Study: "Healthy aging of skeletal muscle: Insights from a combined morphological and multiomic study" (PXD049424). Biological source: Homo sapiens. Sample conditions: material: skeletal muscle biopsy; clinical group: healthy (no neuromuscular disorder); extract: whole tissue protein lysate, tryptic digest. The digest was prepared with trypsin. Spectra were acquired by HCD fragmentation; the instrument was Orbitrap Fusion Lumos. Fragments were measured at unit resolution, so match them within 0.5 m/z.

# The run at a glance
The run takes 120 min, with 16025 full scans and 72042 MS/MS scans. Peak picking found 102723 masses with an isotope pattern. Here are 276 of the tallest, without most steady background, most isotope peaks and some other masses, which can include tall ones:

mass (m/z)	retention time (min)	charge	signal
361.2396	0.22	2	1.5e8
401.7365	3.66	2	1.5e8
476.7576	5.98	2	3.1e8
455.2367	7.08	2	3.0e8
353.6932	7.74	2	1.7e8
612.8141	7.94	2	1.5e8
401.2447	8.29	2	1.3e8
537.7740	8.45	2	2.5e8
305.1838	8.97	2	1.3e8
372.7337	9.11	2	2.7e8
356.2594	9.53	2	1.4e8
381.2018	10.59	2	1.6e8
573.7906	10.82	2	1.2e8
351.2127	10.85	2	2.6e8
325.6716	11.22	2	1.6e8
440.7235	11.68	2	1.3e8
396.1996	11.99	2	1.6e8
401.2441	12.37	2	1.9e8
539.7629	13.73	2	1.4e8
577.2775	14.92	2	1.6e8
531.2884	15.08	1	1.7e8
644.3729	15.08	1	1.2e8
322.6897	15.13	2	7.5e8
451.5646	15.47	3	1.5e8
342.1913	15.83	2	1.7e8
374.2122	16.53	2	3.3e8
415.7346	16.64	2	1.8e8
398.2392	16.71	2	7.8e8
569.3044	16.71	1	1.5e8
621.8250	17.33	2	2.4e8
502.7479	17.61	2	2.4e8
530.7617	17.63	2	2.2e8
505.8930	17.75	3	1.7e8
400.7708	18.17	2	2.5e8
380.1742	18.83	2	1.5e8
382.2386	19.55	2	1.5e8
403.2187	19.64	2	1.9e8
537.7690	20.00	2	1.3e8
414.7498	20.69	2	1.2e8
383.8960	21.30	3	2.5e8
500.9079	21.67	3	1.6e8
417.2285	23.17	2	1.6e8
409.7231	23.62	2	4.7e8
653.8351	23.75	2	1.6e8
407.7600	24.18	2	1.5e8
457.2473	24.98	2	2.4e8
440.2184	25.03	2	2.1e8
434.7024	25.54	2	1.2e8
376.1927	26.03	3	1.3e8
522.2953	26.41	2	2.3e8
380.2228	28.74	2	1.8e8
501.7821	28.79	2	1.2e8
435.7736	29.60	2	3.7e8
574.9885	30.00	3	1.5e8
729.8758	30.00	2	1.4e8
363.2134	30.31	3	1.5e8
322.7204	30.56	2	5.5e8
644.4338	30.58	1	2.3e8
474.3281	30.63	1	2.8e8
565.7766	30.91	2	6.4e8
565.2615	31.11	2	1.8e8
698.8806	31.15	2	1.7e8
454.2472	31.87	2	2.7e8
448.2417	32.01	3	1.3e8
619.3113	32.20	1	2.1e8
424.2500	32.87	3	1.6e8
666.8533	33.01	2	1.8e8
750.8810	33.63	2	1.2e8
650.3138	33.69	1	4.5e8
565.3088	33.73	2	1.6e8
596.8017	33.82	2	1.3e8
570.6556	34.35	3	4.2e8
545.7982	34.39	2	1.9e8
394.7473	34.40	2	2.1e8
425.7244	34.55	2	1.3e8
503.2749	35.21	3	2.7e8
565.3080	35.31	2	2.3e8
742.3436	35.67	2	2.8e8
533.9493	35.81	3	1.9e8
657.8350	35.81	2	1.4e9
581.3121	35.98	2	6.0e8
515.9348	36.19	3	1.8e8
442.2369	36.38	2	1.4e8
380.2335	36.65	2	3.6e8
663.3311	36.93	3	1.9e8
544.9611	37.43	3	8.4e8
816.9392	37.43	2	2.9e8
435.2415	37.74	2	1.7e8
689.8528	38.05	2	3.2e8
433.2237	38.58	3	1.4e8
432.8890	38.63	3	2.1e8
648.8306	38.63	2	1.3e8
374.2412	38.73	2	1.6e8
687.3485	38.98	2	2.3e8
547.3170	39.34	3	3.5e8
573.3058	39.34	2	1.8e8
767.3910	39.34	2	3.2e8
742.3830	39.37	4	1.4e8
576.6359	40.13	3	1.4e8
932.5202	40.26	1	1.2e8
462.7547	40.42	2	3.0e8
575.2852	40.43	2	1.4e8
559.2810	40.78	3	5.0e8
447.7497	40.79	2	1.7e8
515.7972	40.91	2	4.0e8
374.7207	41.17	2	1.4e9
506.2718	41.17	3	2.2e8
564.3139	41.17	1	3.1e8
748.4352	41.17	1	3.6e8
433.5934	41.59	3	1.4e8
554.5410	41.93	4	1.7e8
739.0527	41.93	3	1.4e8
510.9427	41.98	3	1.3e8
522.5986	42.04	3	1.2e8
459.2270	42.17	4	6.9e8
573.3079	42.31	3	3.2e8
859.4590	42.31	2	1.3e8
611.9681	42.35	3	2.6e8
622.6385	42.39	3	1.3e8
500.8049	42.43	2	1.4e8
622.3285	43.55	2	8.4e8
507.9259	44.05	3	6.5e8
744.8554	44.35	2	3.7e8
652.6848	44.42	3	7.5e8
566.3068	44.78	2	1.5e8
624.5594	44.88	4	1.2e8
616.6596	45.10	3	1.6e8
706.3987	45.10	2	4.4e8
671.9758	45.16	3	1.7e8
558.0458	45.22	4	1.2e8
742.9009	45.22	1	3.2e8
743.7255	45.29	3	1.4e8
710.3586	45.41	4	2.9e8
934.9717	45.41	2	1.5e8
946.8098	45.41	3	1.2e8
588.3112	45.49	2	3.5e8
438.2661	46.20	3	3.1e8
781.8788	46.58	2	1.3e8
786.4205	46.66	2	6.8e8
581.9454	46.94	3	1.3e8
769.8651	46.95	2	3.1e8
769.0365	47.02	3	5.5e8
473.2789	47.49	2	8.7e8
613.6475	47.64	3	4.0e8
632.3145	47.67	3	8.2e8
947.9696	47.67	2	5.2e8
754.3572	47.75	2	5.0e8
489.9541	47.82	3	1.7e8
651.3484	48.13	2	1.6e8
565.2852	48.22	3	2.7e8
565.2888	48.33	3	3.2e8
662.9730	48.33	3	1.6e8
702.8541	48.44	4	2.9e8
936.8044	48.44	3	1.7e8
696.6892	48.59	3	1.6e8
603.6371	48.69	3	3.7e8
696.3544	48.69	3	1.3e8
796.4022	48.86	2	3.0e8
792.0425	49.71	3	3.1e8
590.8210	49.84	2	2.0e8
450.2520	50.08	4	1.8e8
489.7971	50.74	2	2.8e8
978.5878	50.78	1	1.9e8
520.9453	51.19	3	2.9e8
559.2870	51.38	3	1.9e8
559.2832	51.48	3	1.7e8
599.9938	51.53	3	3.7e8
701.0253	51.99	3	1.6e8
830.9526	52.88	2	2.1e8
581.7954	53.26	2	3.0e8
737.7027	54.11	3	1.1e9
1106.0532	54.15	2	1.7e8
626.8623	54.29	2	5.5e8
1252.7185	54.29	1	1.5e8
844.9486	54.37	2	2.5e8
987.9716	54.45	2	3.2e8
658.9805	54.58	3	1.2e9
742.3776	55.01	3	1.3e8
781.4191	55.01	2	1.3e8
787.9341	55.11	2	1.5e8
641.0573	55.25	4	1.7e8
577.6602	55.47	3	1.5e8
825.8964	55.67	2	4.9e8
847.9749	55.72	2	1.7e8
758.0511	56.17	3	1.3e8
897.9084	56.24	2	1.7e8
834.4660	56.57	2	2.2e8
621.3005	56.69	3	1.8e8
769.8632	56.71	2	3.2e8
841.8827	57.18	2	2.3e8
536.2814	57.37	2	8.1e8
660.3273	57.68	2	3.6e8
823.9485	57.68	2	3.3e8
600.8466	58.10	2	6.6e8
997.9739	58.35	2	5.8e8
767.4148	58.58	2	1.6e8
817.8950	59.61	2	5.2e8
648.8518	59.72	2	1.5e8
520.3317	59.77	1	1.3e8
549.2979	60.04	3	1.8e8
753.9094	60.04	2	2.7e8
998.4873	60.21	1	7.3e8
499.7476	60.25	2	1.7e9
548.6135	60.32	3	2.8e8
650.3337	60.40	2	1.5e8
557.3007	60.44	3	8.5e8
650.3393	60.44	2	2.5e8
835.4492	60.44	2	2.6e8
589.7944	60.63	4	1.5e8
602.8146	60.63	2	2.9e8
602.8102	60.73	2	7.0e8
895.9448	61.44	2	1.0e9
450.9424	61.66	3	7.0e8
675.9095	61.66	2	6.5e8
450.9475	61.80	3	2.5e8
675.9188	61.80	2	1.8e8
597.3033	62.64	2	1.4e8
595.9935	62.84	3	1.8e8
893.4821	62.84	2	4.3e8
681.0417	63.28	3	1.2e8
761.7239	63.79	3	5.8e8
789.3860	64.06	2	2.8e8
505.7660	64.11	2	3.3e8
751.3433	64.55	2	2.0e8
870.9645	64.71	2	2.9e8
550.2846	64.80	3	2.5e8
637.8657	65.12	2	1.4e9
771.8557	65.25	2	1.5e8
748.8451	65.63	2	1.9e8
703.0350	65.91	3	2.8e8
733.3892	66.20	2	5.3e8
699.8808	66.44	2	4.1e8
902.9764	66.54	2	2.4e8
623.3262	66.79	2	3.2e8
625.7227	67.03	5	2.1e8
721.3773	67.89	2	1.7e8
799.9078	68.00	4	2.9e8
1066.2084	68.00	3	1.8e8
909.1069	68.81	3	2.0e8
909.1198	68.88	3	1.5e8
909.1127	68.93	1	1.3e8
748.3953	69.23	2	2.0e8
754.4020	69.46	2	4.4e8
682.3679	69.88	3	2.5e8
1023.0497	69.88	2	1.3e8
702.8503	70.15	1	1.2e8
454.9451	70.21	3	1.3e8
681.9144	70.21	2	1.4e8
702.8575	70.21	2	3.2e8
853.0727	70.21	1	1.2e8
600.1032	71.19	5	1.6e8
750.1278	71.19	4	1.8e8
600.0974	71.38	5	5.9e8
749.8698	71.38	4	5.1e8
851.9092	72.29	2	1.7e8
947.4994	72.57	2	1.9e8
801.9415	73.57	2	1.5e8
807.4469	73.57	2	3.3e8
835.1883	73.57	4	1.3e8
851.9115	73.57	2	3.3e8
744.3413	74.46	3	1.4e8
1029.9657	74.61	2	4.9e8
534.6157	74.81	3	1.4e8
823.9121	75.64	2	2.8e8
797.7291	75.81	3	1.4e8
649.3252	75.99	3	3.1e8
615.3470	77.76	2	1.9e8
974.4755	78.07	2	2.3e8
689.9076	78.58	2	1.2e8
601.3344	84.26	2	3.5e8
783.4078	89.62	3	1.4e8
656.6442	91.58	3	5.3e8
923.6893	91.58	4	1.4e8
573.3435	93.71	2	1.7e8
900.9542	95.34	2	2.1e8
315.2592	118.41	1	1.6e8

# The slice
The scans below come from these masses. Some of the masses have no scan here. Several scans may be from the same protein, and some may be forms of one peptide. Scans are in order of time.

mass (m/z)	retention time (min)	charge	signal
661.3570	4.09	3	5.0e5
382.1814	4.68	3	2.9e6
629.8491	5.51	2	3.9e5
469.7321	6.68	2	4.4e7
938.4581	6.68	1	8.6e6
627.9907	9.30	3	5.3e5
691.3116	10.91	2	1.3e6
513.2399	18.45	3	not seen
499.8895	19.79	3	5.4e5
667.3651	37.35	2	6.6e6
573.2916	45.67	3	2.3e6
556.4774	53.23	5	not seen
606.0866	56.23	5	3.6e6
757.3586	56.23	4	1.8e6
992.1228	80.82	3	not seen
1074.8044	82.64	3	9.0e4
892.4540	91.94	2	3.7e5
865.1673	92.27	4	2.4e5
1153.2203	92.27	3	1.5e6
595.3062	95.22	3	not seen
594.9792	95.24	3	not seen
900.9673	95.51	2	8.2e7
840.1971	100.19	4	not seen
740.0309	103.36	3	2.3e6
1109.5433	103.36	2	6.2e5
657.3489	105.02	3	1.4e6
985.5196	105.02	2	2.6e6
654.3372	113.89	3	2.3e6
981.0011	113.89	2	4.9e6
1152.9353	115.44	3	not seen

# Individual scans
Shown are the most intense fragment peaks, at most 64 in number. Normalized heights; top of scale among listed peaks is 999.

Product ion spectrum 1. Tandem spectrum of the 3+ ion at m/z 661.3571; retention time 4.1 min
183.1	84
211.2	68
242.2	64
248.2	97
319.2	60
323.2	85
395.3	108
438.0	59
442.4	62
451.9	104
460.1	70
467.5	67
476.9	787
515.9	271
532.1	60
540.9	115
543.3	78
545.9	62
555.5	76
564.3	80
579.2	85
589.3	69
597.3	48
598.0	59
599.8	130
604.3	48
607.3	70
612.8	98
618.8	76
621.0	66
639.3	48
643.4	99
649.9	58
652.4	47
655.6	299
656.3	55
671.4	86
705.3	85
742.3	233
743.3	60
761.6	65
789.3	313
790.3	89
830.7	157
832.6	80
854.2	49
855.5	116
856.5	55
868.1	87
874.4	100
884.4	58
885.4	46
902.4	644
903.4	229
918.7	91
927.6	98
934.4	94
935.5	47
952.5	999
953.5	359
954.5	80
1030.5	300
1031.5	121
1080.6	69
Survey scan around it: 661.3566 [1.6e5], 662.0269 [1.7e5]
Matched peaks: 952.5 [y9] | 476.9 [y9++] | 902.4 [b8] | 953.5 [y9 13C] | 789.3 [b7] | 1030.5 [b9] | 655.6 [p-H2O+++] | 515.9 [b9++] | 742.3 [y7] | 903.4 [b8 13C] | 830.7 [y15++] | 599.8 [y16+++] | 1031.5 [b9 13C] | 855.5 [y8] | 540.9 [y10++] | 395.3 [b7++] | 451.9 [b8++] | 874.4 [a8] | 643.4 [b6-NH3] | 927.6 [y17++] | 248.2 [y2] | 918.7 [b17++ or y17-H2O++] | 790.3 [b7 13C] | 868.1 [b16++] | 671.4 [y6] | 323.2 [b3] | 579.2 [b16+++] | 564.3 [b10++] | 832.6 [b15++] | 543.3 [y5] | 589.3 [b5] | 1080.6 [y10] | 621.0 [b11++] | 743.3 [y7 13C] | 319.2 [y3] | 884.4 [b8-H2O] | 656.3 [b12++] | 856.5 [y8 13C] | 597.3 [y11++]
Call: KGHHEAEIKPLAQSHATK
Posterior probability: 0.60
Other possibilities: KGHHEAELKPLAQSHATK 0.35
Mass alone cannot separate the I and L versions.
Protein: Myoglobin (MB, P02144)

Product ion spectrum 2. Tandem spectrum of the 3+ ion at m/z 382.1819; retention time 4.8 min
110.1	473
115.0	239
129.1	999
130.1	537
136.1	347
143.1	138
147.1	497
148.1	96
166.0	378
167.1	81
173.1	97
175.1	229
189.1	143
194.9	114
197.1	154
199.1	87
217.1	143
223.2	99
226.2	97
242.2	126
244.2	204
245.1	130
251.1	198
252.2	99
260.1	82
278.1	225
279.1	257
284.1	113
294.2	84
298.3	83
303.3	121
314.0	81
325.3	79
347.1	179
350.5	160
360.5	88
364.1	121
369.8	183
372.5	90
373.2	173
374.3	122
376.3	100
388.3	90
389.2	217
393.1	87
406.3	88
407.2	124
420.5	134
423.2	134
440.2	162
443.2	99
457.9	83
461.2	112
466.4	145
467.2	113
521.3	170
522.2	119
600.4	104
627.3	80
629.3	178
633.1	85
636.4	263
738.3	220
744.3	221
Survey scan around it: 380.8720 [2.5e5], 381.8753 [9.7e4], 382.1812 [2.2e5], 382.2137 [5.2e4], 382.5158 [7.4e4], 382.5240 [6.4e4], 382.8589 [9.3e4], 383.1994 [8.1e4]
Matched peaks: 129.1 [y1-H2O] | 147.1 [y1] | 110.1 [imm H] | 166.0 [b1] | 279.1 [b2] | 278.1 [y2] | 738.3 [y6 or b6] | 389.2 [b3-H2O or y3-H2O] | 251.1 [a2] | 369.8 [y6++ or b6++] | 407.2 [y3 or b3] | 260.1 [y2-H2O]
Call: [Formyl]-HLKSEDEMK
Posterior probability: 0.80
Protein: Myoglobin (MB, P02144), if the peptide is right

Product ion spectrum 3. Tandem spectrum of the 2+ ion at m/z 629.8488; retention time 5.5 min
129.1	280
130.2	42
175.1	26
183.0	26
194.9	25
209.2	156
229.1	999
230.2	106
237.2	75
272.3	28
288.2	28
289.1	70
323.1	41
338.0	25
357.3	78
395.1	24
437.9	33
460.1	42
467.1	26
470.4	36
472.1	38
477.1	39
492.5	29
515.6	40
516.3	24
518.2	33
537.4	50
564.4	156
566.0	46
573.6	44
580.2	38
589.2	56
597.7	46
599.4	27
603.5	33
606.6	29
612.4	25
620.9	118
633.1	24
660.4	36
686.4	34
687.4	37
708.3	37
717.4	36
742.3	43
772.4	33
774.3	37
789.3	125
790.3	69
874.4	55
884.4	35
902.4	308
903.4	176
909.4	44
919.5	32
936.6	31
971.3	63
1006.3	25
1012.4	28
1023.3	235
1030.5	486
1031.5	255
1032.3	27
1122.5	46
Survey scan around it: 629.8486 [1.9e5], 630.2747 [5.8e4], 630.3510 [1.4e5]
Matched peaks: 229.1 [y2] | 1030.5 [b9] | 902.4 [b8] | 1031.5 [b9 13C] | 903.4 [b8 13C] | 564.4 [b10++] | 789.3 [b7] | 620.9 [p-H2O++] | 357.3 [y3] | 790.3 [b7 13C] | 589.2 [b5] | 537.4 [y9++] | 323.1 [b3] | 660.4 [b6] | 470.4 [y4] | 884.4 [b8-H2O] | 919.5 [y8-NH3] | 936.6 [y8] | 599.4 [y5]
Call: KGHHEAEIKPL
Posterior probability: 0.50
Other possibilities: KGHHEAELKPL 0.50
Mass alone cannot separate the I and L versions.
Protein: Myoglobin (MB, P02144)

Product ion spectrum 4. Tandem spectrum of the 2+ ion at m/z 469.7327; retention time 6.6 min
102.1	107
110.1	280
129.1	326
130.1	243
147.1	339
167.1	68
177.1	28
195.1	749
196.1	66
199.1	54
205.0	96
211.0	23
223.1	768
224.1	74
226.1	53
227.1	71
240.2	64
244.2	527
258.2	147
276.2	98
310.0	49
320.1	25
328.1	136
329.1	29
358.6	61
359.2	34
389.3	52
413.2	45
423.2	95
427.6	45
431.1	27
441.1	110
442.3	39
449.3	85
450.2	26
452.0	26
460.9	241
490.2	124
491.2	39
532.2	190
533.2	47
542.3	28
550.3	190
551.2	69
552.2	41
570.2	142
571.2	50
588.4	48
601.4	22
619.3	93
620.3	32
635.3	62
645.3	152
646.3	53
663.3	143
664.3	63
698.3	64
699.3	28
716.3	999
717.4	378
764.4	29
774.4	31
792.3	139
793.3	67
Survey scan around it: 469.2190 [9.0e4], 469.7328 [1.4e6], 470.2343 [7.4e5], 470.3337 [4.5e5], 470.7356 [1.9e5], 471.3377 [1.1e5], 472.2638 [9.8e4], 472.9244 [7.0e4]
Matched peaks: 716.3 [y6] | 223.1 [b2] | 195.1 [a2] | 717.4 [y6 13C] | 147.1 [y1] | 129.1 [y1-H2O] | 110.1 [imm H] | 460.9 [p-H2O++] | 532.2 [b5-H2O] | 550.3 [b5] | 645.3 [b6-H2O] | 258.2 [y2-H2O] | 663.3 [b6] | 792.3 [b7] | 490.2 [y4] | 276.2 [y2] | 205.0 [b2-H2O] | 619.3 [y5] | 449.3 [b4] | 551.2 [b5 13C] | 793.3 [b7 13C] | 698.3 [y6-H2O] | 664.3 [b6 13C] | 635.3 [a6] | 646.3 [b6-H2O 13C] | 389.3 [y3] | 533.2 [b5-H2O 13C] | 491.2 [y4 13C] | 620.3 [y5 13C] | 774.4 [b7-H2O] | 431.1 [b4-H2O] | 450.2 [b4 13C] | 320.1 [b3] | 601.4 [y5-H2O]
Call: [Formyl]-GHPETLEK
Posterior probability: 0.85
Protein: Myoglobin (MB, P02144)

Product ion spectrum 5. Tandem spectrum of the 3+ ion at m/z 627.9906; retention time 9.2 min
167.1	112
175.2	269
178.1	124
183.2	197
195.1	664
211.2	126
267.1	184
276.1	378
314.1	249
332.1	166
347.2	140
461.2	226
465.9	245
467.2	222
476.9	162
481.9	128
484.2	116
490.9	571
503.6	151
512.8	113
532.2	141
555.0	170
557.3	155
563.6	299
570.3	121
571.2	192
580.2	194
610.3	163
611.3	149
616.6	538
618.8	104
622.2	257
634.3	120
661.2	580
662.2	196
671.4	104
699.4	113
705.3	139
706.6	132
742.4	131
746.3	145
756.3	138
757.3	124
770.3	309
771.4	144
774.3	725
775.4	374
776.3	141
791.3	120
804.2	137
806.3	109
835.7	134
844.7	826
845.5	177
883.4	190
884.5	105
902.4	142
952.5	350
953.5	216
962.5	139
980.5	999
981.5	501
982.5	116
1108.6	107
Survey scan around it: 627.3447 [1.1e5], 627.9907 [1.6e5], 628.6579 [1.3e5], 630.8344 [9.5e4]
Matched peaks: 980.5 [y9] | 844.7 [y15++] | 774.3 [b7] | 195.1 [b2] | 661.2 [b6] | 490.9 [y9++] | 981.5 [y9 13C] | 276.1 [y2] | 775.4 [b7 13C] | 770.3 [y7] | 622.2 [p-H2O+++] | 314.1 [b3-H2O] | 461.2 [b4] | 467.2 [y4-NH3 or b13+++] | 662.2 [b6 13C] | 571.2 [y5] | 883.4 [y8] | 555.0 [y10++] | 332.1 [b3] | 746.3 [a7] | 771.4 [y7 13C] | 902.4 [b8] | 532.2 [b5] | 347.2 [y3] | 962.5 [y9-H2O] | 756.3 [b7-H2O] | 484.2 [y4] | 699.4 [y6] | 167.1 [a2] | 1108.6 [y10] | 884.5 [y8 13C]
Call: GHHEAEIKPLAQSHAT[Formyl]K
Posterior probability: 0.45
Other possibilities: GHHEAELKPLAQSHAT[Formyl]K 0.45
Mass alone cannot separate the I and L versions.
Protein: Myoglobin (MB, P02144)

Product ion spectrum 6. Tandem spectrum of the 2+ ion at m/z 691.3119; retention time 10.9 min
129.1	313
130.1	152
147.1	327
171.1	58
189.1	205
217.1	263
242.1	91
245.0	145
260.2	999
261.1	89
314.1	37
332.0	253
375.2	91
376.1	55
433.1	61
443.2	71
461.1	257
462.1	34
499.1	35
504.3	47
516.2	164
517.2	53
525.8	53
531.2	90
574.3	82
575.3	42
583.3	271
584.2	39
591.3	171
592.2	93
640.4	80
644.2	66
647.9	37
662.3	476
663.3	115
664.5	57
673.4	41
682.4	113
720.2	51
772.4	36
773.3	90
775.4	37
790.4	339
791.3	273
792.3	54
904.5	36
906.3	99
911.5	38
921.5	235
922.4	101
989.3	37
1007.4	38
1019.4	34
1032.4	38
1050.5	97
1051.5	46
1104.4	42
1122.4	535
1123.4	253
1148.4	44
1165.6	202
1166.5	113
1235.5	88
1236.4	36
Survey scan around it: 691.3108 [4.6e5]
Matched peaks: 260.2 [y2] | 1122.4 [b10] | 662.3 [y6] | 790.4 [y7] | 147.1 [y1] | 129.1 [y1-H2O] | 583.3 [y10++] | 217.1 [b2] | 461.1 [b4] | 332.0 [b3] | 1123.4 [b10 13C] | 921.5 [y8] | 189.1 [a2] | 1165.6 [y10] | 591.3 [y5] | 663.3 [y6 13C] | 682.4 [p-H2O++] | 1166.5 [y10 13C] | 922.4 [y8 13C] | 1050.5 [y9] | 592.2 [b5] | 242.1 [y2-H2O] | 375.2 [y3] | 773.3 [b7-H2O] | 1235.5 [b11] | 443.2 [b4-H2O] | 644.2 [y6-H2O] | 433.1 [a4] | 525.8 [y9++] | 720.2 [b6] | 504.3 [y4] | 1051.5 [y9 13C] | 1148.4 [y10-NH3] | 1104.4 [b10-H2O] | 1007.4 [b9] | 1032.4 [y9-H2O] | 989.3 [b9-H2O] | 314.1 [b3-H2O] | 647.9 [y11++] | 904.5 [y8-NH3] | 772.4 [y7-H2O] | 1236.4 [b11 13C] | 462.1 [b4 13C]
Call: SEDEMKASEDLK
Posterior probability: 0.99
Protein: Myoglobin (MB, P02144)

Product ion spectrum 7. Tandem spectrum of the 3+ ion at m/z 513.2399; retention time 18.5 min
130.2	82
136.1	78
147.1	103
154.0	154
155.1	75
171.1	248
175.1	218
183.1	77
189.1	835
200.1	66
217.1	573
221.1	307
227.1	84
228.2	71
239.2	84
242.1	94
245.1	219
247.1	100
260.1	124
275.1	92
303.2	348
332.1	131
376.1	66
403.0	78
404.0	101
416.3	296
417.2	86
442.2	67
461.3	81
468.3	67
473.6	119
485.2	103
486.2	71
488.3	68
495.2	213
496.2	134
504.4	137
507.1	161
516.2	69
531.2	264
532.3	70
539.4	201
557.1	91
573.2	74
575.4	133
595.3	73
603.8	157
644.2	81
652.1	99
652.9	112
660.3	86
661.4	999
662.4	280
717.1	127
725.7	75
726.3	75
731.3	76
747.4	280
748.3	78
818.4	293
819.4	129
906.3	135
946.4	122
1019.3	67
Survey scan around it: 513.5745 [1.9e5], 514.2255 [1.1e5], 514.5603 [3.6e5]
Compared with scan 6, this peptide measures about 156.09 Da heavier. Recurring here: scan 6's b2, b3, b4 and y1. Moved by the same mass: that scan's y2 to 416.3 (y3 here), y3 to 531.2 (y4 here), y4 to 660.3 (y5 here), y5 to 747.4 (y6 here), y6 to 818.4 (y7 here).
Matched peaks: 661.4 [y11++] | 189.1 [a2] | 217.1 [b2] | 303.2 [y2] | 416.3 [y3] | 818.4 [y7] | 747.4 [y6] | 531.2 [y4] | 495.2 [b9-H2O++] | 539.4 [y9++] | 603.8 [y10++] | 504.4 [b9++] | 332.1 [b3] | 819.4 [y7 13C] | 946.4 [y8] | 473.6 [y8++] | 147.1 [y1] | 660.3 [y5] | 417.2 [y3 13C] | 461.3 [b4] | 403.0 [y10+++] | 748.3 [y6 13C] | 532.3 [y4 13C]
Call: SEDEMKASEDLK[Formyl]K
Posterior probability: 0.75
Other possibilities: SEDEMKASEDLKK[Formyl] 0.10
The doubt is over which residue is modified.
Protein: Myoglobin (MB, P02144)

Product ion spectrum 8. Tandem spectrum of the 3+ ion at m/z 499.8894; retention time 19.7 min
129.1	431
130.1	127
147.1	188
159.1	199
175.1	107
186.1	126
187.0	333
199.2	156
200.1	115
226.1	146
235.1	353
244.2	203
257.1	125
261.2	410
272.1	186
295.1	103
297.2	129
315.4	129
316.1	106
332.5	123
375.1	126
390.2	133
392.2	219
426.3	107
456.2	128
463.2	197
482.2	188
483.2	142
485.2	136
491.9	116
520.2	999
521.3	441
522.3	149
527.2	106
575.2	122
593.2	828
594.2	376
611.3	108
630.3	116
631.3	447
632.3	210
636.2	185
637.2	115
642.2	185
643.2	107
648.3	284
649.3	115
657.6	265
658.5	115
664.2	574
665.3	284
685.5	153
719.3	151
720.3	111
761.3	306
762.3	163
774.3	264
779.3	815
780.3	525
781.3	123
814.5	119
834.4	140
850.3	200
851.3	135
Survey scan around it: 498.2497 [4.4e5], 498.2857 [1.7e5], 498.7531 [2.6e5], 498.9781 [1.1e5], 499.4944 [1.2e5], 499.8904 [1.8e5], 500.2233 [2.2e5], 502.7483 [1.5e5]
Matched peaks: 520.2 [y5] | 593.2 [b6] | 779.3 [b8] | 664.2 [b7] | 780.3 [b8 13C] | 631.3 [y6-NH3] | 521.3 [y5 13C] | 129.1 [y1-H2O] | 261.2 [y2] | 594.2 [b6 13C] | 235.1 [b2] | 761.3 [b8-H2O] | 665.3 [b7 13C] | 648.3 [y6] | 392.2 [y3] | 850.3 [b9] | 463.2 [y4] | 147.1 [y1] | 482.2 [y10++] | 762.3 [b8-H2O 13C] | 719.3 [y7] | 834.4 [y8] | 851.3 [b9 13C] | 390.2 [b8++] | 297.2 [b6++] | 575.2 [b6-H2O] | 630.3 [y6-H2O] | 649.3 [y6 13C]
Call: HPGD[Dehydrated]FGADAQGAMNK
Posterior probability: 0.80
Protein: Myoglobin (MB, P02144), if the peptide is right

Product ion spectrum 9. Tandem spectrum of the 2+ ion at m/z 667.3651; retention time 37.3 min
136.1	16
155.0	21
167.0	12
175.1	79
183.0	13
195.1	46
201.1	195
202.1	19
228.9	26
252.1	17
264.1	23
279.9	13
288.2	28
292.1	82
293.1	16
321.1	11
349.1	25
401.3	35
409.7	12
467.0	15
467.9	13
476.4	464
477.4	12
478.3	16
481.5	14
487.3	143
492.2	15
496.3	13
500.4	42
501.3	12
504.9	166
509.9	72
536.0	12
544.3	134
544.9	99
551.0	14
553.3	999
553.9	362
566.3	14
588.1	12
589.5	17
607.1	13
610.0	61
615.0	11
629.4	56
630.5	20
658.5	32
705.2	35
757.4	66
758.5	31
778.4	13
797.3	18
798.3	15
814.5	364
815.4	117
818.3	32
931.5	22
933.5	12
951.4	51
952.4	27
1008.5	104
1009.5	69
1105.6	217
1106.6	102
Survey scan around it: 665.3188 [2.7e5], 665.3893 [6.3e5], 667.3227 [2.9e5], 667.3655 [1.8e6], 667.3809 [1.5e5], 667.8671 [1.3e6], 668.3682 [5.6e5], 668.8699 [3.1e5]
Matched peaks: 553.3 [y10++] | 476.4 [y8++] | 814.5 [y7] | 1105.6 [y10] | 201.1 [a2] | 504.9 [y9++] | 544.3 [y10-H2O++] | 815.4 [y7 13C] | 1008.5 [y9] | 1106.6 [y10 13C] | 175.1 [y1] | 1009.5 [y9 13C] | 757.4 [y6] | 610.0 [y11++] | 629.4 [y5] | 951.4 [y8] | 500.4 [y4] | 401.3 [y3] | 705.2 [b7] | 658.5 [p-H2O++] | 758.5 [y6 13C] | 288.2 [y2] | 952.4 [y8 13C] | 228.9 [b2] | 630.5 [y5 13C] | 501.3 [y4 13C]
Call: DIPGHGQEVLIR
Posterior probability: 0.99
Protein: Myoglobin (MB, P02144)

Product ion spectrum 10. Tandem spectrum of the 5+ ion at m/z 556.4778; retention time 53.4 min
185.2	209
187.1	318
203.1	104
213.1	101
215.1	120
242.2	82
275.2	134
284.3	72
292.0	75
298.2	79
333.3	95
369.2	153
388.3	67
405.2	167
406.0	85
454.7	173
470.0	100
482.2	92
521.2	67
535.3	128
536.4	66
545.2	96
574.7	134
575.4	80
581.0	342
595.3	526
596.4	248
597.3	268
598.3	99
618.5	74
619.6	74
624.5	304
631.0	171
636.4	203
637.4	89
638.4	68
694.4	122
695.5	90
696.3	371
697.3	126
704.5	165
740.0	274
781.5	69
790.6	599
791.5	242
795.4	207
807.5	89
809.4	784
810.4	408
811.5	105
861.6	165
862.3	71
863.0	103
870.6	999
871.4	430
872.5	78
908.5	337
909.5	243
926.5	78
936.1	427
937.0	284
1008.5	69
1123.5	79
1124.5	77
Matched peaks: 870.6 [y14++] | 809.4 [b7] | 790.6 [y13++] | 595.3 [b5] | 936.1 [y15++] | 810.4 [b7 13C] | 581.0 [y14+++] | 908.5 [b8] | 624.5 [y15+++] | 740.0 [y12++] | 596.4 [b5 13C] | 909.5 [b8 13C] | 185.2 [a2 or b3++] | 636.4 [y5] | 454.7 [b8++] | 631.0 [y10++] | 405.2 [b7++] | 704.5 [y11++] | 369.2 [b3] | 275.2 [y2] | 535.3 [y4] | 694.4 [b6] | 213.1 [b2] | 470.0 [y11+++] | 637.4 [y5 13C] | 298.2 [b5++] | 1123.5 [y9] | 1008.5 [y8] | 388.3 [y3]
Call: LVRPEVDVMC[Carbamidomethyl]TAFHDNEETFLKK
Posterior probability: 0.99
Protein: Albumin (ALB, P02768)

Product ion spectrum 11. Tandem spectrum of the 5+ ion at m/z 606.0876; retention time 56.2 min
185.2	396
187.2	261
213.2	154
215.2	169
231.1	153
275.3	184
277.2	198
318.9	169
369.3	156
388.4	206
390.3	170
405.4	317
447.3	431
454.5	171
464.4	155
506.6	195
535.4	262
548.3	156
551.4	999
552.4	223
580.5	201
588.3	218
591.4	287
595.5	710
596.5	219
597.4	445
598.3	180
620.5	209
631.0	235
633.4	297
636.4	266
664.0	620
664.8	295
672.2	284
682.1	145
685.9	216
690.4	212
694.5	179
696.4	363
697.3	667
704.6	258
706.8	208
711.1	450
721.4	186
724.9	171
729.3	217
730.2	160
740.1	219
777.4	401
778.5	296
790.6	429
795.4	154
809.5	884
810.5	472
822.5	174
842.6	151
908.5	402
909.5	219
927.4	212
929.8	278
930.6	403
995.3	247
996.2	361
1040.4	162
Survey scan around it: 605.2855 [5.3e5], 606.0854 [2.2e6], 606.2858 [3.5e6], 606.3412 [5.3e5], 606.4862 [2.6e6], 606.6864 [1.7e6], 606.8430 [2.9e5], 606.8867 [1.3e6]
Relative to scan 10, the neutral mass is about 248.05 Da heavier. Shared peaks include that scan's b8, y2, y3, y4, y5, y10++, y11++ and y13++.
Matched peaks: 809.5 [b7] | 595.5 [b5] | 790.6 [y13++] | 908.5 [b8] | 185.2 [a2] | 405.4 [b7++] | 636.4 [y5] | 535.4 [y4] | 704.6 [y11++] | 631.0 [y10++] | 740.1 [y12++ or y16+++] | 596.5 [b5 13C] | 909.5 [b8 13C] | 388.4 [y3] | 275.3 [y2] | 694.5 [b6] | 318.9 [y5++] | 369.3 [b3] | 213.2 [b2]
Call: LVRPEVDVMC[Glutathione]TAFHDNEETFLKK
Posterior probability: 0.90
Protein: Albumin (ALB, P02768)

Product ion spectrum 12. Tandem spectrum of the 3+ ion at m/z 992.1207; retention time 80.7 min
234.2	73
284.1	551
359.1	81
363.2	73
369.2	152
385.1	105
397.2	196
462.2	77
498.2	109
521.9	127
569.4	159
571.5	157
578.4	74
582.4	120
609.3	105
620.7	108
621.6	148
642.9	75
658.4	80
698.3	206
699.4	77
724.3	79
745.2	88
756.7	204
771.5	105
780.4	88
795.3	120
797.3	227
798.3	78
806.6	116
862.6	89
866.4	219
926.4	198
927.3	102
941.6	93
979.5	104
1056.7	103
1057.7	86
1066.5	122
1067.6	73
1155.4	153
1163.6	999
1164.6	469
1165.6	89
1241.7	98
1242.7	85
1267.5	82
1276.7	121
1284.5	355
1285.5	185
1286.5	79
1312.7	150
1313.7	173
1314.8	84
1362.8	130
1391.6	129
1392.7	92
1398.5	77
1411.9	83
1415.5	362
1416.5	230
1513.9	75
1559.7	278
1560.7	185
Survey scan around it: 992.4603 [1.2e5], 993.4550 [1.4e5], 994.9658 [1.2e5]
Matched peaks: 1163.6 [y11] | 1164.6 [y11 13C] | 1415.5 [b12] | 1284.5 [b11] | 1559.7 [y15] | 1416.5 [b12 13C] | 797.3 [b7] | 866.4 [y8] | 698.3 [b6] | 756.7 [b13++] | 926.4 [b8] | 1560.7 [y15 13C] | 1285.5 [b11 13C] | 569.4 [b5 or b10-H2O++] | 1155.4 [b10] | 1391.6 [y13] | 1066.5 [y10] | 1276.7 [y12] | 582.4 [y11++] | 795.3 [y7] | 498.2 [b4] | 385.1 [b3] | 771.5 [y15-H2O++] | 609.3 [y5] | 979.5 [y9] | 927.3 [b8 13C] | 1392.7 [y13 13C] | 780.4 [y15++] | 1267.5 [b11-NH3] | 724.3 [y6] | 798.3 [b7 13C] | 462.2 [y4] | 1398.5 [b12-NH3] | 699.4 [b6 13C] | 642.9 [b11++] | 578.4 [b10++] | 234.2 [y2] | 363.2 [y3] | 1067.6 [y10 13C]
Call: SHC[Carbamidomethyl]IAEVENDEMPADLPSLAADFVESK
Posterior probability: 0.99
Protein: Albumin (ALB, P02768)

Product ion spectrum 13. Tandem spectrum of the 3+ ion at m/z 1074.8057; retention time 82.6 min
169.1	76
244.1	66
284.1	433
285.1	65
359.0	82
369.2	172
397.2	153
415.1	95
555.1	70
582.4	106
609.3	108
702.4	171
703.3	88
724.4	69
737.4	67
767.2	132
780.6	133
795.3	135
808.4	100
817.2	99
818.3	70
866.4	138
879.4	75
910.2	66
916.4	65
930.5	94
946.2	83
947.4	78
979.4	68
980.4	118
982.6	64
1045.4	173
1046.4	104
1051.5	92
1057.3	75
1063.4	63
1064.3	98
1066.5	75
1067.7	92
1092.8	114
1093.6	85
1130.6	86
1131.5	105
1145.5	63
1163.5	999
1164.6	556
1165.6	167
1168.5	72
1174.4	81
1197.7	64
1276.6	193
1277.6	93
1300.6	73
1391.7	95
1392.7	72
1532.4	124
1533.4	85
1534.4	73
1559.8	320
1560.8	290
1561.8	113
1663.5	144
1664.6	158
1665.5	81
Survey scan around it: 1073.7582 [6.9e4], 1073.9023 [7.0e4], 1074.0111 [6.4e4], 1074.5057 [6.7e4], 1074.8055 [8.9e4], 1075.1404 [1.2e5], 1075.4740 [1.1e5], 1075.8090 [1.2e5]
Relative to scan 12, the neutral mass is about 248.05 Da heavier. Recurring here: scan 12's y9, y10, y11, y11++, y12, y13, y15 and y15++. Moved by the same mass, divided by the ion's charge: that scan's b6 to 946.2, b7 to 1045.4, b8 to 1174.4, b10++ to 702.4, b11 to 1532.4.
Matched peaks: 1163.5 [y11] | 1164.6 [y11 13C] | 1559.8 [y15] | 1560.8 [y15 13C] | 1276.6 [y12] | 1045.4 [b7] | 702.4 [b10++] | 1664.6 [b12 13C] | 1663.5 [b12] | 866.4 [y8] | 795.3 [y7] | 780.6 [y15++] | 1532.4 [b11] | 609.3 [y5] | 582.4 [y11++] | 1046.4 [b7 13C] | 817.2 [b5] | 1391.7 [y13] | 1277.6 [y12 13C] | 1533.4 [b11 13C] | 946.2 [b6] | 1174.4 [b8] | 1066.5 [y10] | 1392.7 [y13 13C] | 724.4 [y6] | 979.4 [y9] | 916.4 [b14++] | 1145.5 [y11-H2O]
Call: SHC[Glutathione]IAEVENDEMPADLPSLAADFVESK
Posterior probability: 0.80
Protein: Albumin (ALB, P02768), if the peptide is right

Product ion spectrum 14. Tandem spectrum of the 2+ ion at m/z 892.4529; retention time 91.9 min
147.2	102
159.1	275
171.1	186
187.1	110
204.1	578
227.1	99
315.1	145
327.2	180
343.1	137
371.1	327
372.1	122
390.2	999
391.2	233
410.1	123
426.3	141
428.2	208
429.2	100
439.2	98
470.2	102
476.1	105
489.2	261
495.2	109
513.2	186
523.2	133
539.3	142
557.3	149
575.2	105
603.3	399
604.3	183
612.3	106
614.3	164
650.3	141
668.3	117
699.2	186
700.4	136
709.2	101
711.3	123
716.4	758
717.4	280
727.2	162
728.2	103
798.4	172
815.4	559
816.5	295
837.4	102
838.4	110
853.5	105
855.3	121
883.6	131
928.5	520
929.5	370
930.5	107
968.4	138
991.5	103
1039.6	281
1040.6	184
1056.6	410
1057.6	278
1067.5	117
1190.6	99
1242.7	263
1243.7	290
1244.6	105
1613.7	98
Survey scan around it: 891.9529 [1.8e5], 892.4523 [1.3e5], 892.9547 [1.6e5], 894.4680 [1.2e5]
Matched peaks: no ion series assigned
Call: unidentified

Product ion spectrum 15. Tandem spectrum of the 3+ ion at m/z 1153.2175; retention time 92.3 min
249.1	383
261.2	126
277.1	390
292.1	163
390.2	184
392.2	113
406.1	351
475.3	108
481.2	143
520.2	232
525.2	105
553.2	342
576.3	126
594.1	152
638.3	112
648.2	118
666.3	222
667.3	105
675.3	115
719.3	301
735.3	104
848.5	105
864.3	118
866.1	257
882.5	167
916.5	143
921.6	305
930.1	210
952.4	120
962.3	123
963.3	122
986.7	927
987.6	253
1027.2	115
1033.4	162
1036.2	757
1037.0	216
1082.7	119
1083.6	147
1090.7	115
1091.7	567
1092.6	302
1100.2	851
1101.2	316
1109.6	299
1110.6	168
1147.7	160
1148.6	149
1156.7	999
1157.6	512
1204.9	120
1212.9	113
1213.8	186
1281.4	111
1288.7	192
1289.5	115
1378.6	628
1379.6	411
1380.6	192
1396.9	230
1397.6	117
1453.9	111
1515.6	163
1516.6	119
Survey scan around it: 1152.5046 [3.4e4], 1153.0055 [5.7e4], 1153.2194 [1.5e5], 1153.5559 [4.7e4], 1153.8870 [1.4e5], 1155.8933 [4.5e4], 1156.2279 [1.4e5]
Matched peaks: 1156.7 [y22++] | 986.7 [y19++] | 1100.2 [y21++] | 1036.2 [y20++] | 1378.6 [y14] | 1379.6 [y14 13C] | 277.1 [b2] | 249.1 [a2] | 406.1 [b3] | 553.2 [b4] | 719.3 [y7] | 1109.6 [y11] | 866.1 [y17++] | 520.2 [y5] | 1396.9 [y26++ or b25-H2O++] | 666.3 [b5] | 930.1 [y18++] | 1288.7 [y24++] | 1110.6 [y11 13C] | 882.5 [b7] | 1515.6 [y15] | 1033.4 [b8] | 261.2 [y2] | 962.3 [y10] | 1516.6 [y15 13C] | 864.3 [b7-H2O or b14++] | 648.2 [y6] | 392.2 [y3] | 638.3 [a5] | 1281.4 [y13] | 667.3 [b5 13C] | 525.2 [a4] | 735.3 [b6-H2O]
Call: YLEFISEC[Trioxidation]IIQVLQSKHPGDFGADAQGAMNK
Posterior probability: 0.90
Protein: Myoglobin (MB, P02144)

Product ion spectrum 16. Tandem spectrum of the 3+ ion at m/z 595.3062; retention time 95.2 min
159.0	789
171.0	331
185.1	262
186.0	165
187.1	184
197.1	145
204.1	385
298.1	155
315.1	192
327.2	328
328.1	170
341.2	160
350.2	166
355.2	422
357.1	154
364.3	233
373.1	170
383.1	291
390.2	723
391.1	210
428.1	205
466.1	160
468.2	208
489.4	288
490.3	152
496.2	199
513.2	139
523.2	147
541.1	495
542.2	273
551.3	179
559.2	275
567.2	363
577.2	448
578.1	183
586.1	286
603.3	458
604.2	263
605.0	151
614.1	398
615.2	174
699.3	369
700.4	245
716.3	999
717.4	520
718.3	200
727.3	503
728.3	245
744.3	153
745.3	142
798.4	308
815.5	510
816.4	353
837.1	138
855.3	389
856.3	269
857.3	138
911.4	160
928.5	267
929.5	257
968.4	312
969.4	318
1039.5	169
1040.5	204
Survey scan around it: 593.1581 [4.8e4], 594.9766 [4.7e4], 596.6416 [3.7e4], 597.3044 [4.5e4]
Matched peaks: 716.3 [y6] | 159.0 [imm W] | 390.2 [y3] | 717.4 [y6 13C] | 815.5 [y7] | 727.3 [b7-H2O] | 603.3 [y5] | 355.2 [b4-H2O] | 204.1 [y2] | 171.0 [b2] | 969.4 [b9] | 798.4 [y7-NH3 or y14-H2O++] | 489.4 [y4] | 559.2 [b6] | 928.5 [y8] | 728.3 [b7-H2O 13C] | 391.1 [y3 13C] | 187.1 [y2-NH3 or b4++] | 1039.5 [y9]
Call: GLSDGEWQ[Ammonia-loss]LVLNVWGK
Posterior probability: 0.65
Protein: Myoglobin (MB, P02144), if the peptide is right

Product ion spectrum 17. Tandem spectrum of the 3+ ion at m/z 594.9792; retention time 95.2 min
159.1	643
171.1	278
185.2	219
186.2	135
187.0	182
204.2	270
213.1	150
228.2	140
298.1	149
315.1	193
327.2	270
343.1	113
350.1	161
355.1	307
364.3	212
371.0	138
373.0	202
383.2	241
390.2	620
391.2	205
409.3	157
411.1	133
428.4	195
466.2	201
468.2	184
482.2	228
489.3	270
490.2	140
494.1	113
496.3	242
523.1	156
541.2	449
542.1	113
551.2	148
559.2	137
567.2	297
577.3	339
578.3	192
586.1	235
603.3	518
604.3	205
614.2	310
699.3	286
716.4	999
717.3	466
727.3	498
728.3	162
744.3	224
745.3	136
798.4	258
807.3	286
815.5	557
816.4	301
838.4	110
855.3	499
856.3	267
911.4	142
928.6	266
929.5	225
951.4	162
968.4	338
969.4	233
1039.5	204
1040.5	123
Matched peaks: no ion series assigned
Call: unidentified

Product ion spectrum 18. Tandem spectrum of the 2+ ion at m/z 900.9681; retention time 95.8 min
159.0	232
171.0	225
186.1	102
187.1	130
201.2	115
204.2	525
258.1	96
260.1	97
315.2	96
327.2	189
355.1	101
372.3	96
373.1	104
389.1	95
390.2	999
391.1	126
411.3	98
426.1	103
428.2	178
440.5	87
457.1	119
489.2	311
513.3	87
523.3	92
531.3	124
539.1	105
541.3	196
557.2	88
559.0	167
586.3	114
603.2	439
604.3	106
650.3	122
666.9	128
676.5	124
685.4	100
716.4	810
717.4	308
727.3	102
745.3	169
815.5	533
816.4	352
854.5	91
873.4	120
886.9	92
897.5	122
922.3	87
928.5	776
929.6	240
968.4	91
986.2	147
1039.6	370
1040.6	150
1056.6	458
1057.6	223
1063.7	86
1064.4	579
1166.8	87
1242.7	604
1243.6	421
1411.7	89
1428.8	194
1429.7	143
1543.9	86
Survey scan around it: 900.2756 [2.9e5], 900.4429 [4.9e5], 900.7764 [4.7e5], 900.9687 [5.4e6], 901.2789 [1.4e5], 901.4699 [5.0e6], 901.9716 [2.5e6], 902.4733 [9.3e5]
Matched peaks: 390.2 [y3] | 716.4 [y6] | 928.5 [y8] | 1242.7 [y10] | 815.5 [y7] | 204.2 [y2] | 1056.6 [y9] | 603.2 [y5] | 1243.6 [y10 13C] | 1039.6 [y9-NH3] | 816.4 [y7 13C] | 489.2 [y4] | 717.4 [y6 13C] | 929.6 [y8 13C] | 159.0 [imm W] | 171.0 [b2] | 1057.6 [y9 13C] | 541.3 [b6-H2O] | 1428.8 [y12] | 745.3 [b7] | 1040.6 [y9-NH3 13C] | 1429.7 [y12 13C] | 187.1 [y2-NH3] | 391.1 [y3 13C] | 531.3 [a6] | 873.4 [b8] | 586.3 [y5-NH3] | 604.3 [y5 13C] | 373.1 [b4] | 727.3 [b7-H2O] | 186.1 [y2-H2O] | 355.1 [b4-H2O] | 258.1 [b3] | 968.4 [b9-H2O] | 1411.7 [b13] | 1543.9 [y13]
Call: GLSDGEWQLVLNVWGK
Posterior probability: 0.99
Protein: Myoglobin (MB, P02144)

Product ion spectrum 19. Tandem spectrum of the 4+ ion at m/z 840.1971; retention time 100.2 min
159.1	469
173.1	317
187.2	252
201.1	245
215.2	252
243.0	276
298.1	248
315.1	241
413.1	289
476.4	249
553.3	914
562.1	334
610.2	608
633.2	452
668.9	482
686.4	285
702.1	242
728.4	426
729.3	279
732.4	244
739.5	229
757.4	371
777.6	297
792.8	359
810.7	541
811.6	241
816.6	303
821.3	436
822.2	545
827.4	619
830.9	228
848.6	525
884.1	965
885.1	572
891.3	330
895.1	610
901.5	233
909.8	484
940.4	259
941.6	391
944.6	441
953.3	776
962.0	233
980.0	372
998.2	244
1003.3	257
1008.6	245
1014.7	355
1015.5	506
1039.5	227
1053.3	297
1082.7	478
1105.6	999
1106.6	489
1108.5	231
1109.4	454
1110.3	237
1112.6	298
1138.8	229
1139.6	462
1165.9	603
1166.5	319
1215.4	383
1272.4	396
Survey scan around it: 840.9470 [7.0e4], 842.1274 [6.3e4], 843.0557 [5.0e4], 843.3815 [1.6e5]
Relative to scan 9, the neutral mass is about 2024.04 Da heavier. Recurring here: that scan's y6, y8++, y9 and y10.
Matched peaks: 1105.6 [y10] | 1165.9 [y21++] | 810.7 [y22+++] | 1106.6 [y10 13C] | 909.8 [y17++] | 668.9 [y18+++] | 159.1 [imm W] | 1109.4 [y20++] | 1215.4 [y22++] | 757.4 [y6] | 173.1 [a2] | 777.6 [y21+++] | 1053.3 [y28+++] | 187.2 [b4++] | 476.4 [y8++] | 298.1 [b3-H2O] | 1008.6 [y9] | 201.1 [b2] | 739.5 [y6-H2O]
Call: LSDGEWQLVLNVWGKVEADIPGHGQEVLIR
Posterior probability: 0.99
Protein: Myoglobin (MB, P02144)

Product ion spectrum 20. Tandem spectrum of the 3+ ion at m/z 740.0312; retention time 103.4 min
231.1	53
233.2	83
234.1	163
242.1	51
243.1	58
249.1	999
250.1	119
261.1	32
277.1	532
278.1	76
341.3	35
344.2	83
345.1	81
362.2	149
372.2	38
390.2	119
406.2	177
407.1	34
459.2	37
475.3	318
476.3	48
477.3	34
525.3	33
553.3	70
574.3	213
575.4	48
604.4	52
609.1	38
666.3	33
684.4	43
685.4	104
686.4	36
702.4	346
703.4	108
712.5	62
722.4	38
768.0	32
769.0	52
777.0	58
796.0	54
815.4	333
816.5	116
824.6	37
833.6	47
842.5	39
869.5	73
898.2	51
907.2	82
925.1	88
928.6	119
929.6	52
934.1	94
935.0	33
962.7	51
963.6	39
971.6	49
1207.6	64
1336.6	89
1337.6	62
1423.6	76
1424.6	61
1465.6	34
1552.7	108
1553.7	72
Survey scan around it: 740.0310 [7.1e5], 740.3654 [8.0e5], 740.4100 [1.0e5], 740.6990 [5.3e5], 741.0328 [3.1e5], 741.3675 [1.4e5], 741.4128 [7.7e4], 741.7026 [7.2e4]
Relative to scan 15, the neutral mass is about 1239.56 Da lighter. Shared peaks include scan 15's b2, b3, b4 and b5.
Matched peaks: 249.1 [a2] | 277.1 [b2] | 702.4 [y6] | 815.4 [y7] | 475.3 [y4] | 574.3 [y5] | 406.2 [b3] | 234.1 [y2] | 362.2 [y3] | 928.6 [y8] | 816.5 [y7 13C] | 703.4 [y6 13C] | 1552.7 [y11] | 685.4 [y6-NH3] | 1336.6 [y9] | 344.2 [y3-H2O] | 907.2 [y13++] | 1553.7 [y11 13C] | 553.3 [b4] | 1337.6 [y9 13C] | 777.0 [y11++] | 929.6 [y8 13C] | 971.6 [y14++] | 575.4 [y5 13C] | 476.3 [y4 13C] | 833.6 [y12++] | 684.4 [y6-H2O] | 686.4 [y6-NH3 13C] | 407.1 [b3 13C] | 1465.6 [y10] | 666.3 [b5] | 525.3 [a4] | 768.0 [y11-H2O++]
Call: YLEFISEC[Glutathione]IIQVLQSK
Posterior probability: 0.90
Protein: Myoglobin (MB, P02144)

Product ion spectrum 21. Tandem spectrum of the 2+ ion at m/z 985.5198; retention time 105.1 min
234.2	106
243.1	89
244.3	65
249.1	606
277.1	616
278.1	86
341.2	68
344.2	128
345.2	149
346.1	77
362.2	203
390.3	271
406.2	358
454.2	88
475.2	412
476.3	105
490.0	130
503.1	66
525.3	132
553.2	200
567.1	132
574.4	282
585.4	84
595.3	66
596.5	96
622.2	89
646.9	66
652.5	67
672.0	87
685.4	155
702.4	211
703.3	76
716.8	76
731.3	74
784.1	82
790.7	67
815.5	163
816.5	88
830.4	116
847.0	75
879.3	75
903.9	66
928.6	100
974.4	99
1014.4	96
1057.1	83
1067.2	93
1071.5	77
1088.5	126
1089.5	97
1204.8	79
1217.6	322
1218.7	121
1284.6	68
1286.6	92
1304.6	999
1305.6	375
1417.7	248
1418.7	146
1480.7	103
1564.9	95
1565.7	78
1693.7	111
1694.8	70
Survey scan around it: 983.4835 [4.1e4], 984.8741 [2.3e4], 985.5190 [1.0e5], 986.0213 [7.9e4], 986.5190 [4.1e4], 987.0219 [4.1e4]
Compared with scan 20, this peptide measures about 248.05 Da lighter. The peaks in common include that scan's b4, y2, y3, y4, y5, y6, y7 and y8. Shifted by that mass: scan 20's y9 to 1088.5, y10 to 1217.6, y11 to 1304.6.
Matched peaks: 1304.6 [y11] | 277.1 [b2] | 249.1 [a2] | 475.2 [y4] | 1305.6 [y11 13C] | 406.2 [b3] | 1217.6 [y10] | 574.4 [y5] | 1417.7 [y12] | 702.4 [y6] | 362.2 [y3] | 553.2 [b4] | 815.5 [y7] | 685.4 [y6-NH3] | 345.2 [y3-NH3] | 1418.7 [y12 13C] | 525.3 [a4] | 344.2 [y3-H2O] | 1088.5 [y9] | 1218.7 [y10 13C] | 234.2 [y2] | 476.3 [y4 13C] | 928.6 [y8] | 1089.5 [y9 13C] | 1014.4 [a8] | 1564.9 [y13] | 1286.6 [y11-H2O] | 816.5 [y7 13C] | 1071.5 [y9-NH3] | 703.3 [y6 13C] | 903.9 [y15++]
Call: YLEFISEC[Carbamidomethyl]IIQVLQSK
Posterior probability: 0.99
Protein: Myoglobin (MB, P02144)

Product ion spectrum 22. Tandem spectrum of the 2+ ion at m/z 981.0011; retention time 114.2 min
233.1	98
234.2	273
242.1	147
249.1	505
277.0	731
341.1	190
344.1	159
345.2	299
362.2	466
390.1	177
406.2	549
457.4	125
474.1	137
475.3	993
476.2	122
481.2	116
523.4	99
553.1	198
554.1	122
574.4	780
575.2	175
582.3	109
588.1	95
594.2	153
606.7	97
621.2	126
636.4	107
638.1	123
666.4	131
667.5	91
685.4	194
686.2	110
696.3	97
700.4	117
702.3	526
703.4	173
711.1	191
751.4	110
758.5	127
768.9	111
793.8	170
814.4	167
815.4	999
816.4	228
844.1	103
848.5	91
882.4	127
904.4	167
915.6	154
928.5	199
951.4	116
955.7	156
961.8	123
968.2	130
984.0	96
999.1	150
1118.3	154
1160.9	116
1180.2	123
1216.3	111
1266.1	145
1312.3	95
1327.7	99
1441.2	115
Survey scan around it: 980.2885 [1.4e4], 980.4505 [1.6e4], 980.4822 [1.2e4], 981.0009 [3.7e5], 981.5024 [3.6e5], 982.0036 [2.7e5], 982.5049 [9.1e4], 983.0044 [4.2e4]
Against scan 21, this peptide measures about 9.04 Da lighter. Recurring here: scan 21's b4, y2, y3, y4, y5, y6, y7 and y8.
Matched peaks: 815.4 [y7] | 475.3 [y4] | 574.4 [y5] | 277.0 [b2] | 406.2 [b3] | 702.3 [y6] | 249.1 [a2] | 362.2 [y3] | 345.2 [y3-NH3] | 234.2 [y2] | 816.4 [y7 13C] | 928.5 [y8] | 553.1 [b4] | 685.4 [y6-NH3] | 575.2 [y5 13C] | 703.4 [y6 13C] | 344.1 [y3-H2O] | 666.4 [b5] | 882.4 [b7] | 476.2 [y4 13C] | 686.2 [y6-NH3 13C]
Call: YLEFISEC[Trioxidation]IIQVLQSK
Posterior probability: 0.85
Protein: Myoglobin (MB, P02144)

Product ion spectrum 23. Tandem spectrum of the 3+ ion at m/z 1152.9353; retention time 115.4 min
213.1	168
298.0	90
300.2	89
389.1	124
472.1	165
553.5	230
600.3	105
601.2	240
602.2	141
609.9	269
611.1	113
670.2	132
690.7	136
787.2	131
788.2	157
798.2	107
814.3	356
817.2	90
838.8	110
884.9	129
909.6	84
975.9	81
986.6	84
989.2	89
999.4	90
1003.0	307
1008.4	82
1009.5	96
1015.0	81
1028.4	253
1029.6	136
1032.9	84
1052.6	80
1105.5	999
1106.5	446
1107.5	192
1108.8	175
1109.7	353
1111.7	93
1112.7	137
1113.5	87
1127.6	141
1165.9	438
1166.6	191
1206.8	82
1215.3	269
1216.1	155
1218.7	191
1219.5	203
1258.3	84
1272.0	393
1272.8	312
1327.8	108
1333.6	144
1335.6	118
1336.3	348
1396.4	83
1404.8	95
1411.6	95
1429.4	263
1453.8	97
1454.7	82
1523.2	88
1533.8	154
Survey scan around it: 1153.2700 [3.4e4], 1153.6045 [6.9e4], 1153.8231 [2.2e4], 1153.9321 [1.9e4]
Compared with scan 19, the neutral mass is about 99.02 Da heavier. Shared peaks include that scan's y9, y10, y17++, y21++ and y22++. Moved by the same mass: scan 19's b2 to 300.2 (b3 here).
Matched peaks: 1105.5 [y10] | 1106.5 [y10 13C] | 1165.9 [y21++] | 1272.0 [y23++] | 814.3 [y7] | 1003.0 [y18++] | 609.9 [y11++] | 1215.3 [y22++] | 1028.4 [b9] | 601.2 [b6] | 553.5 [y10++] | 1218.7 [y11] | 213.1 [b2] | 472.1 [b5] | 1216.1 [b22-H2O++] | 1533.8 [y14] | 1333.6 [y12] | 1127.6 [b10] | 787.2 [b7] | 1335.6 [y24++] | 1453.8 [b13] | 1404.8 [y13] | 817.2 [y15++] | 300.2 [b3] | 909.6 [y17++] | 1008.4 [y9] | 1454.7 [b13 13C] | 1015.0 [y27+++] | 1052.6 [y19++]
Call: [Acetyl]-GLSDGEWQLVLNVWGKVEADIPGHGQEVLIR
Posterior probability: 0.99
Protein: Myoglobin (MB, P02144)

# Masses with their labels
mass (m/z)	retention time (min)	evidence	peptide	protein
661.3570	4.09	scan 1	KGHHEAEIKPLAQSHATK (I or L uncertain)	MB
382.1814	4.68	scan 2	[Formyl]-HLKSEDEMK (uncertain)	MB, if the peptide is right
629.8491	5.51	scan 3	KGHHEAEIKPL (I or L uncertain)	MB
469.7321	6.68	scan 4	[Formyl]-GHPETLEK	MB
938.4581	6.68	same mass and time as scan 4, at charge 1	[Formyl]-GHPETLEK	MB
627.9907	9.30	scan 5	GHHEAEIKPLAQSHAT[Formyl]K (I or L uncertain)	MB
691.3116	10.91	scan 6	SEDEMKASEDLK	MB
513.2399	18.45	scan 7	SEDEMKASEDLK[Formyl]K (site uncertain)	MB
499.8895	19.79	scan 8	HPGD[Dehydrated]FGADAQGAMNK (uncertain)	MB, if the peptide is right
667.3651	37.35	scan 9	DIPGHGQEVLIR	MB
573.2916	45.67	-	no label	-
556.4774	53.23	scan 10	LVRPEVDVMC[Carbamidomethyl]TAFHDNEETFLKK	ALB
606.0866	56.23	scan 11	LVRPEVDVMC[Glutathione]TAFHDNEETFLKK	ALB
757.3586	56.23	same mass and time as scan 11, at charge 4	LVRPEVDVMC[Glutathione]TAFHDNEETFLKK	ALB
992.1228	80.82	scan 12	SHC[Carbamidomethyl]IAEVENDEMPADLPSLAADFVESK	ALB
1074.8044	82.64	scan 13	SHC[Glutathione]IAEVENDEMPADLPSLAADFVESK (uncertain)	ALB, if the peptide is right
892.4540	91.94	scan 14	no label	-
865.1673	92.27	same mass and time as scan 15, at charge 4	YLEFISEC[Trioxidation]IIQVLQSKHPGDFGADAQGAMNK	MB
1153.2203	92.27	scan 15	YLEFISEC[Trioxidation]IIQVLQSKHPGDFGADAQGAMNK	MB
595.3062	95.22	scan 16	GLSDGEWQ[Ammonia-loss]LVLNVWGK (uncertain)	MB, if the peptide is right
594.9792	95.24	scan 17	no label	-
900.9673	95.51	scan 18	GLSDGEWQLVLNVWGK	MB
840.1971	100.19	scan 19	LSDGEWQLVLNVWGKVEADIPGHGQEVLIR	MB
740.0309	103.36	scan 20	YLEFISEC[Glutathione]IIQVLQSK	MB
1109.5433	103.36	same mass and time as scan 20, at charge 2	YLEFISEC[Glutathione]IIQVLQSK	MB
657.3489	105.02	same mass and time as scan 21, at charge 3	YLEFISEC[Carbamidomethyl]IIQVLQSK	MB
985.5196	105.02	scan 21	YLEFISEC[Carbamidomethyl]IIQVLQSK	MB
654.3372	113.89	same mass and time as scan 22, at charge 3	YLEFISEC[Trioxidation]IIQVLQSK	MB
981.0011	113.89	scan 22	YLEFISEC[Trioxidation]IIQVLQSK	MB
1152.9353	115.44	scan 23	[Acetyl]-GLSDGEWQLVLNVWGKVEADIPGHGQEVLIR	MB

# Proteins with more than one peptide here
- Scans 1, 3, 4, 5, 6, 7, 9, 15, 18, 19, 20, 21, 22 and 23: 12 peptides of Myoglobin (MB, P02144). These scans cover residues 2-32, 36-43, 52-64, 80-97 and 104-134 of its 154 residues. Scans 2, 8 and 16 may belong here too.
- Scans 10, 11 and 12: 2 peptides of Albumin (ALB, P02768). These scans cover residues 139-161 and 311-337 of its 609 residues. Scan 13 may belong here too.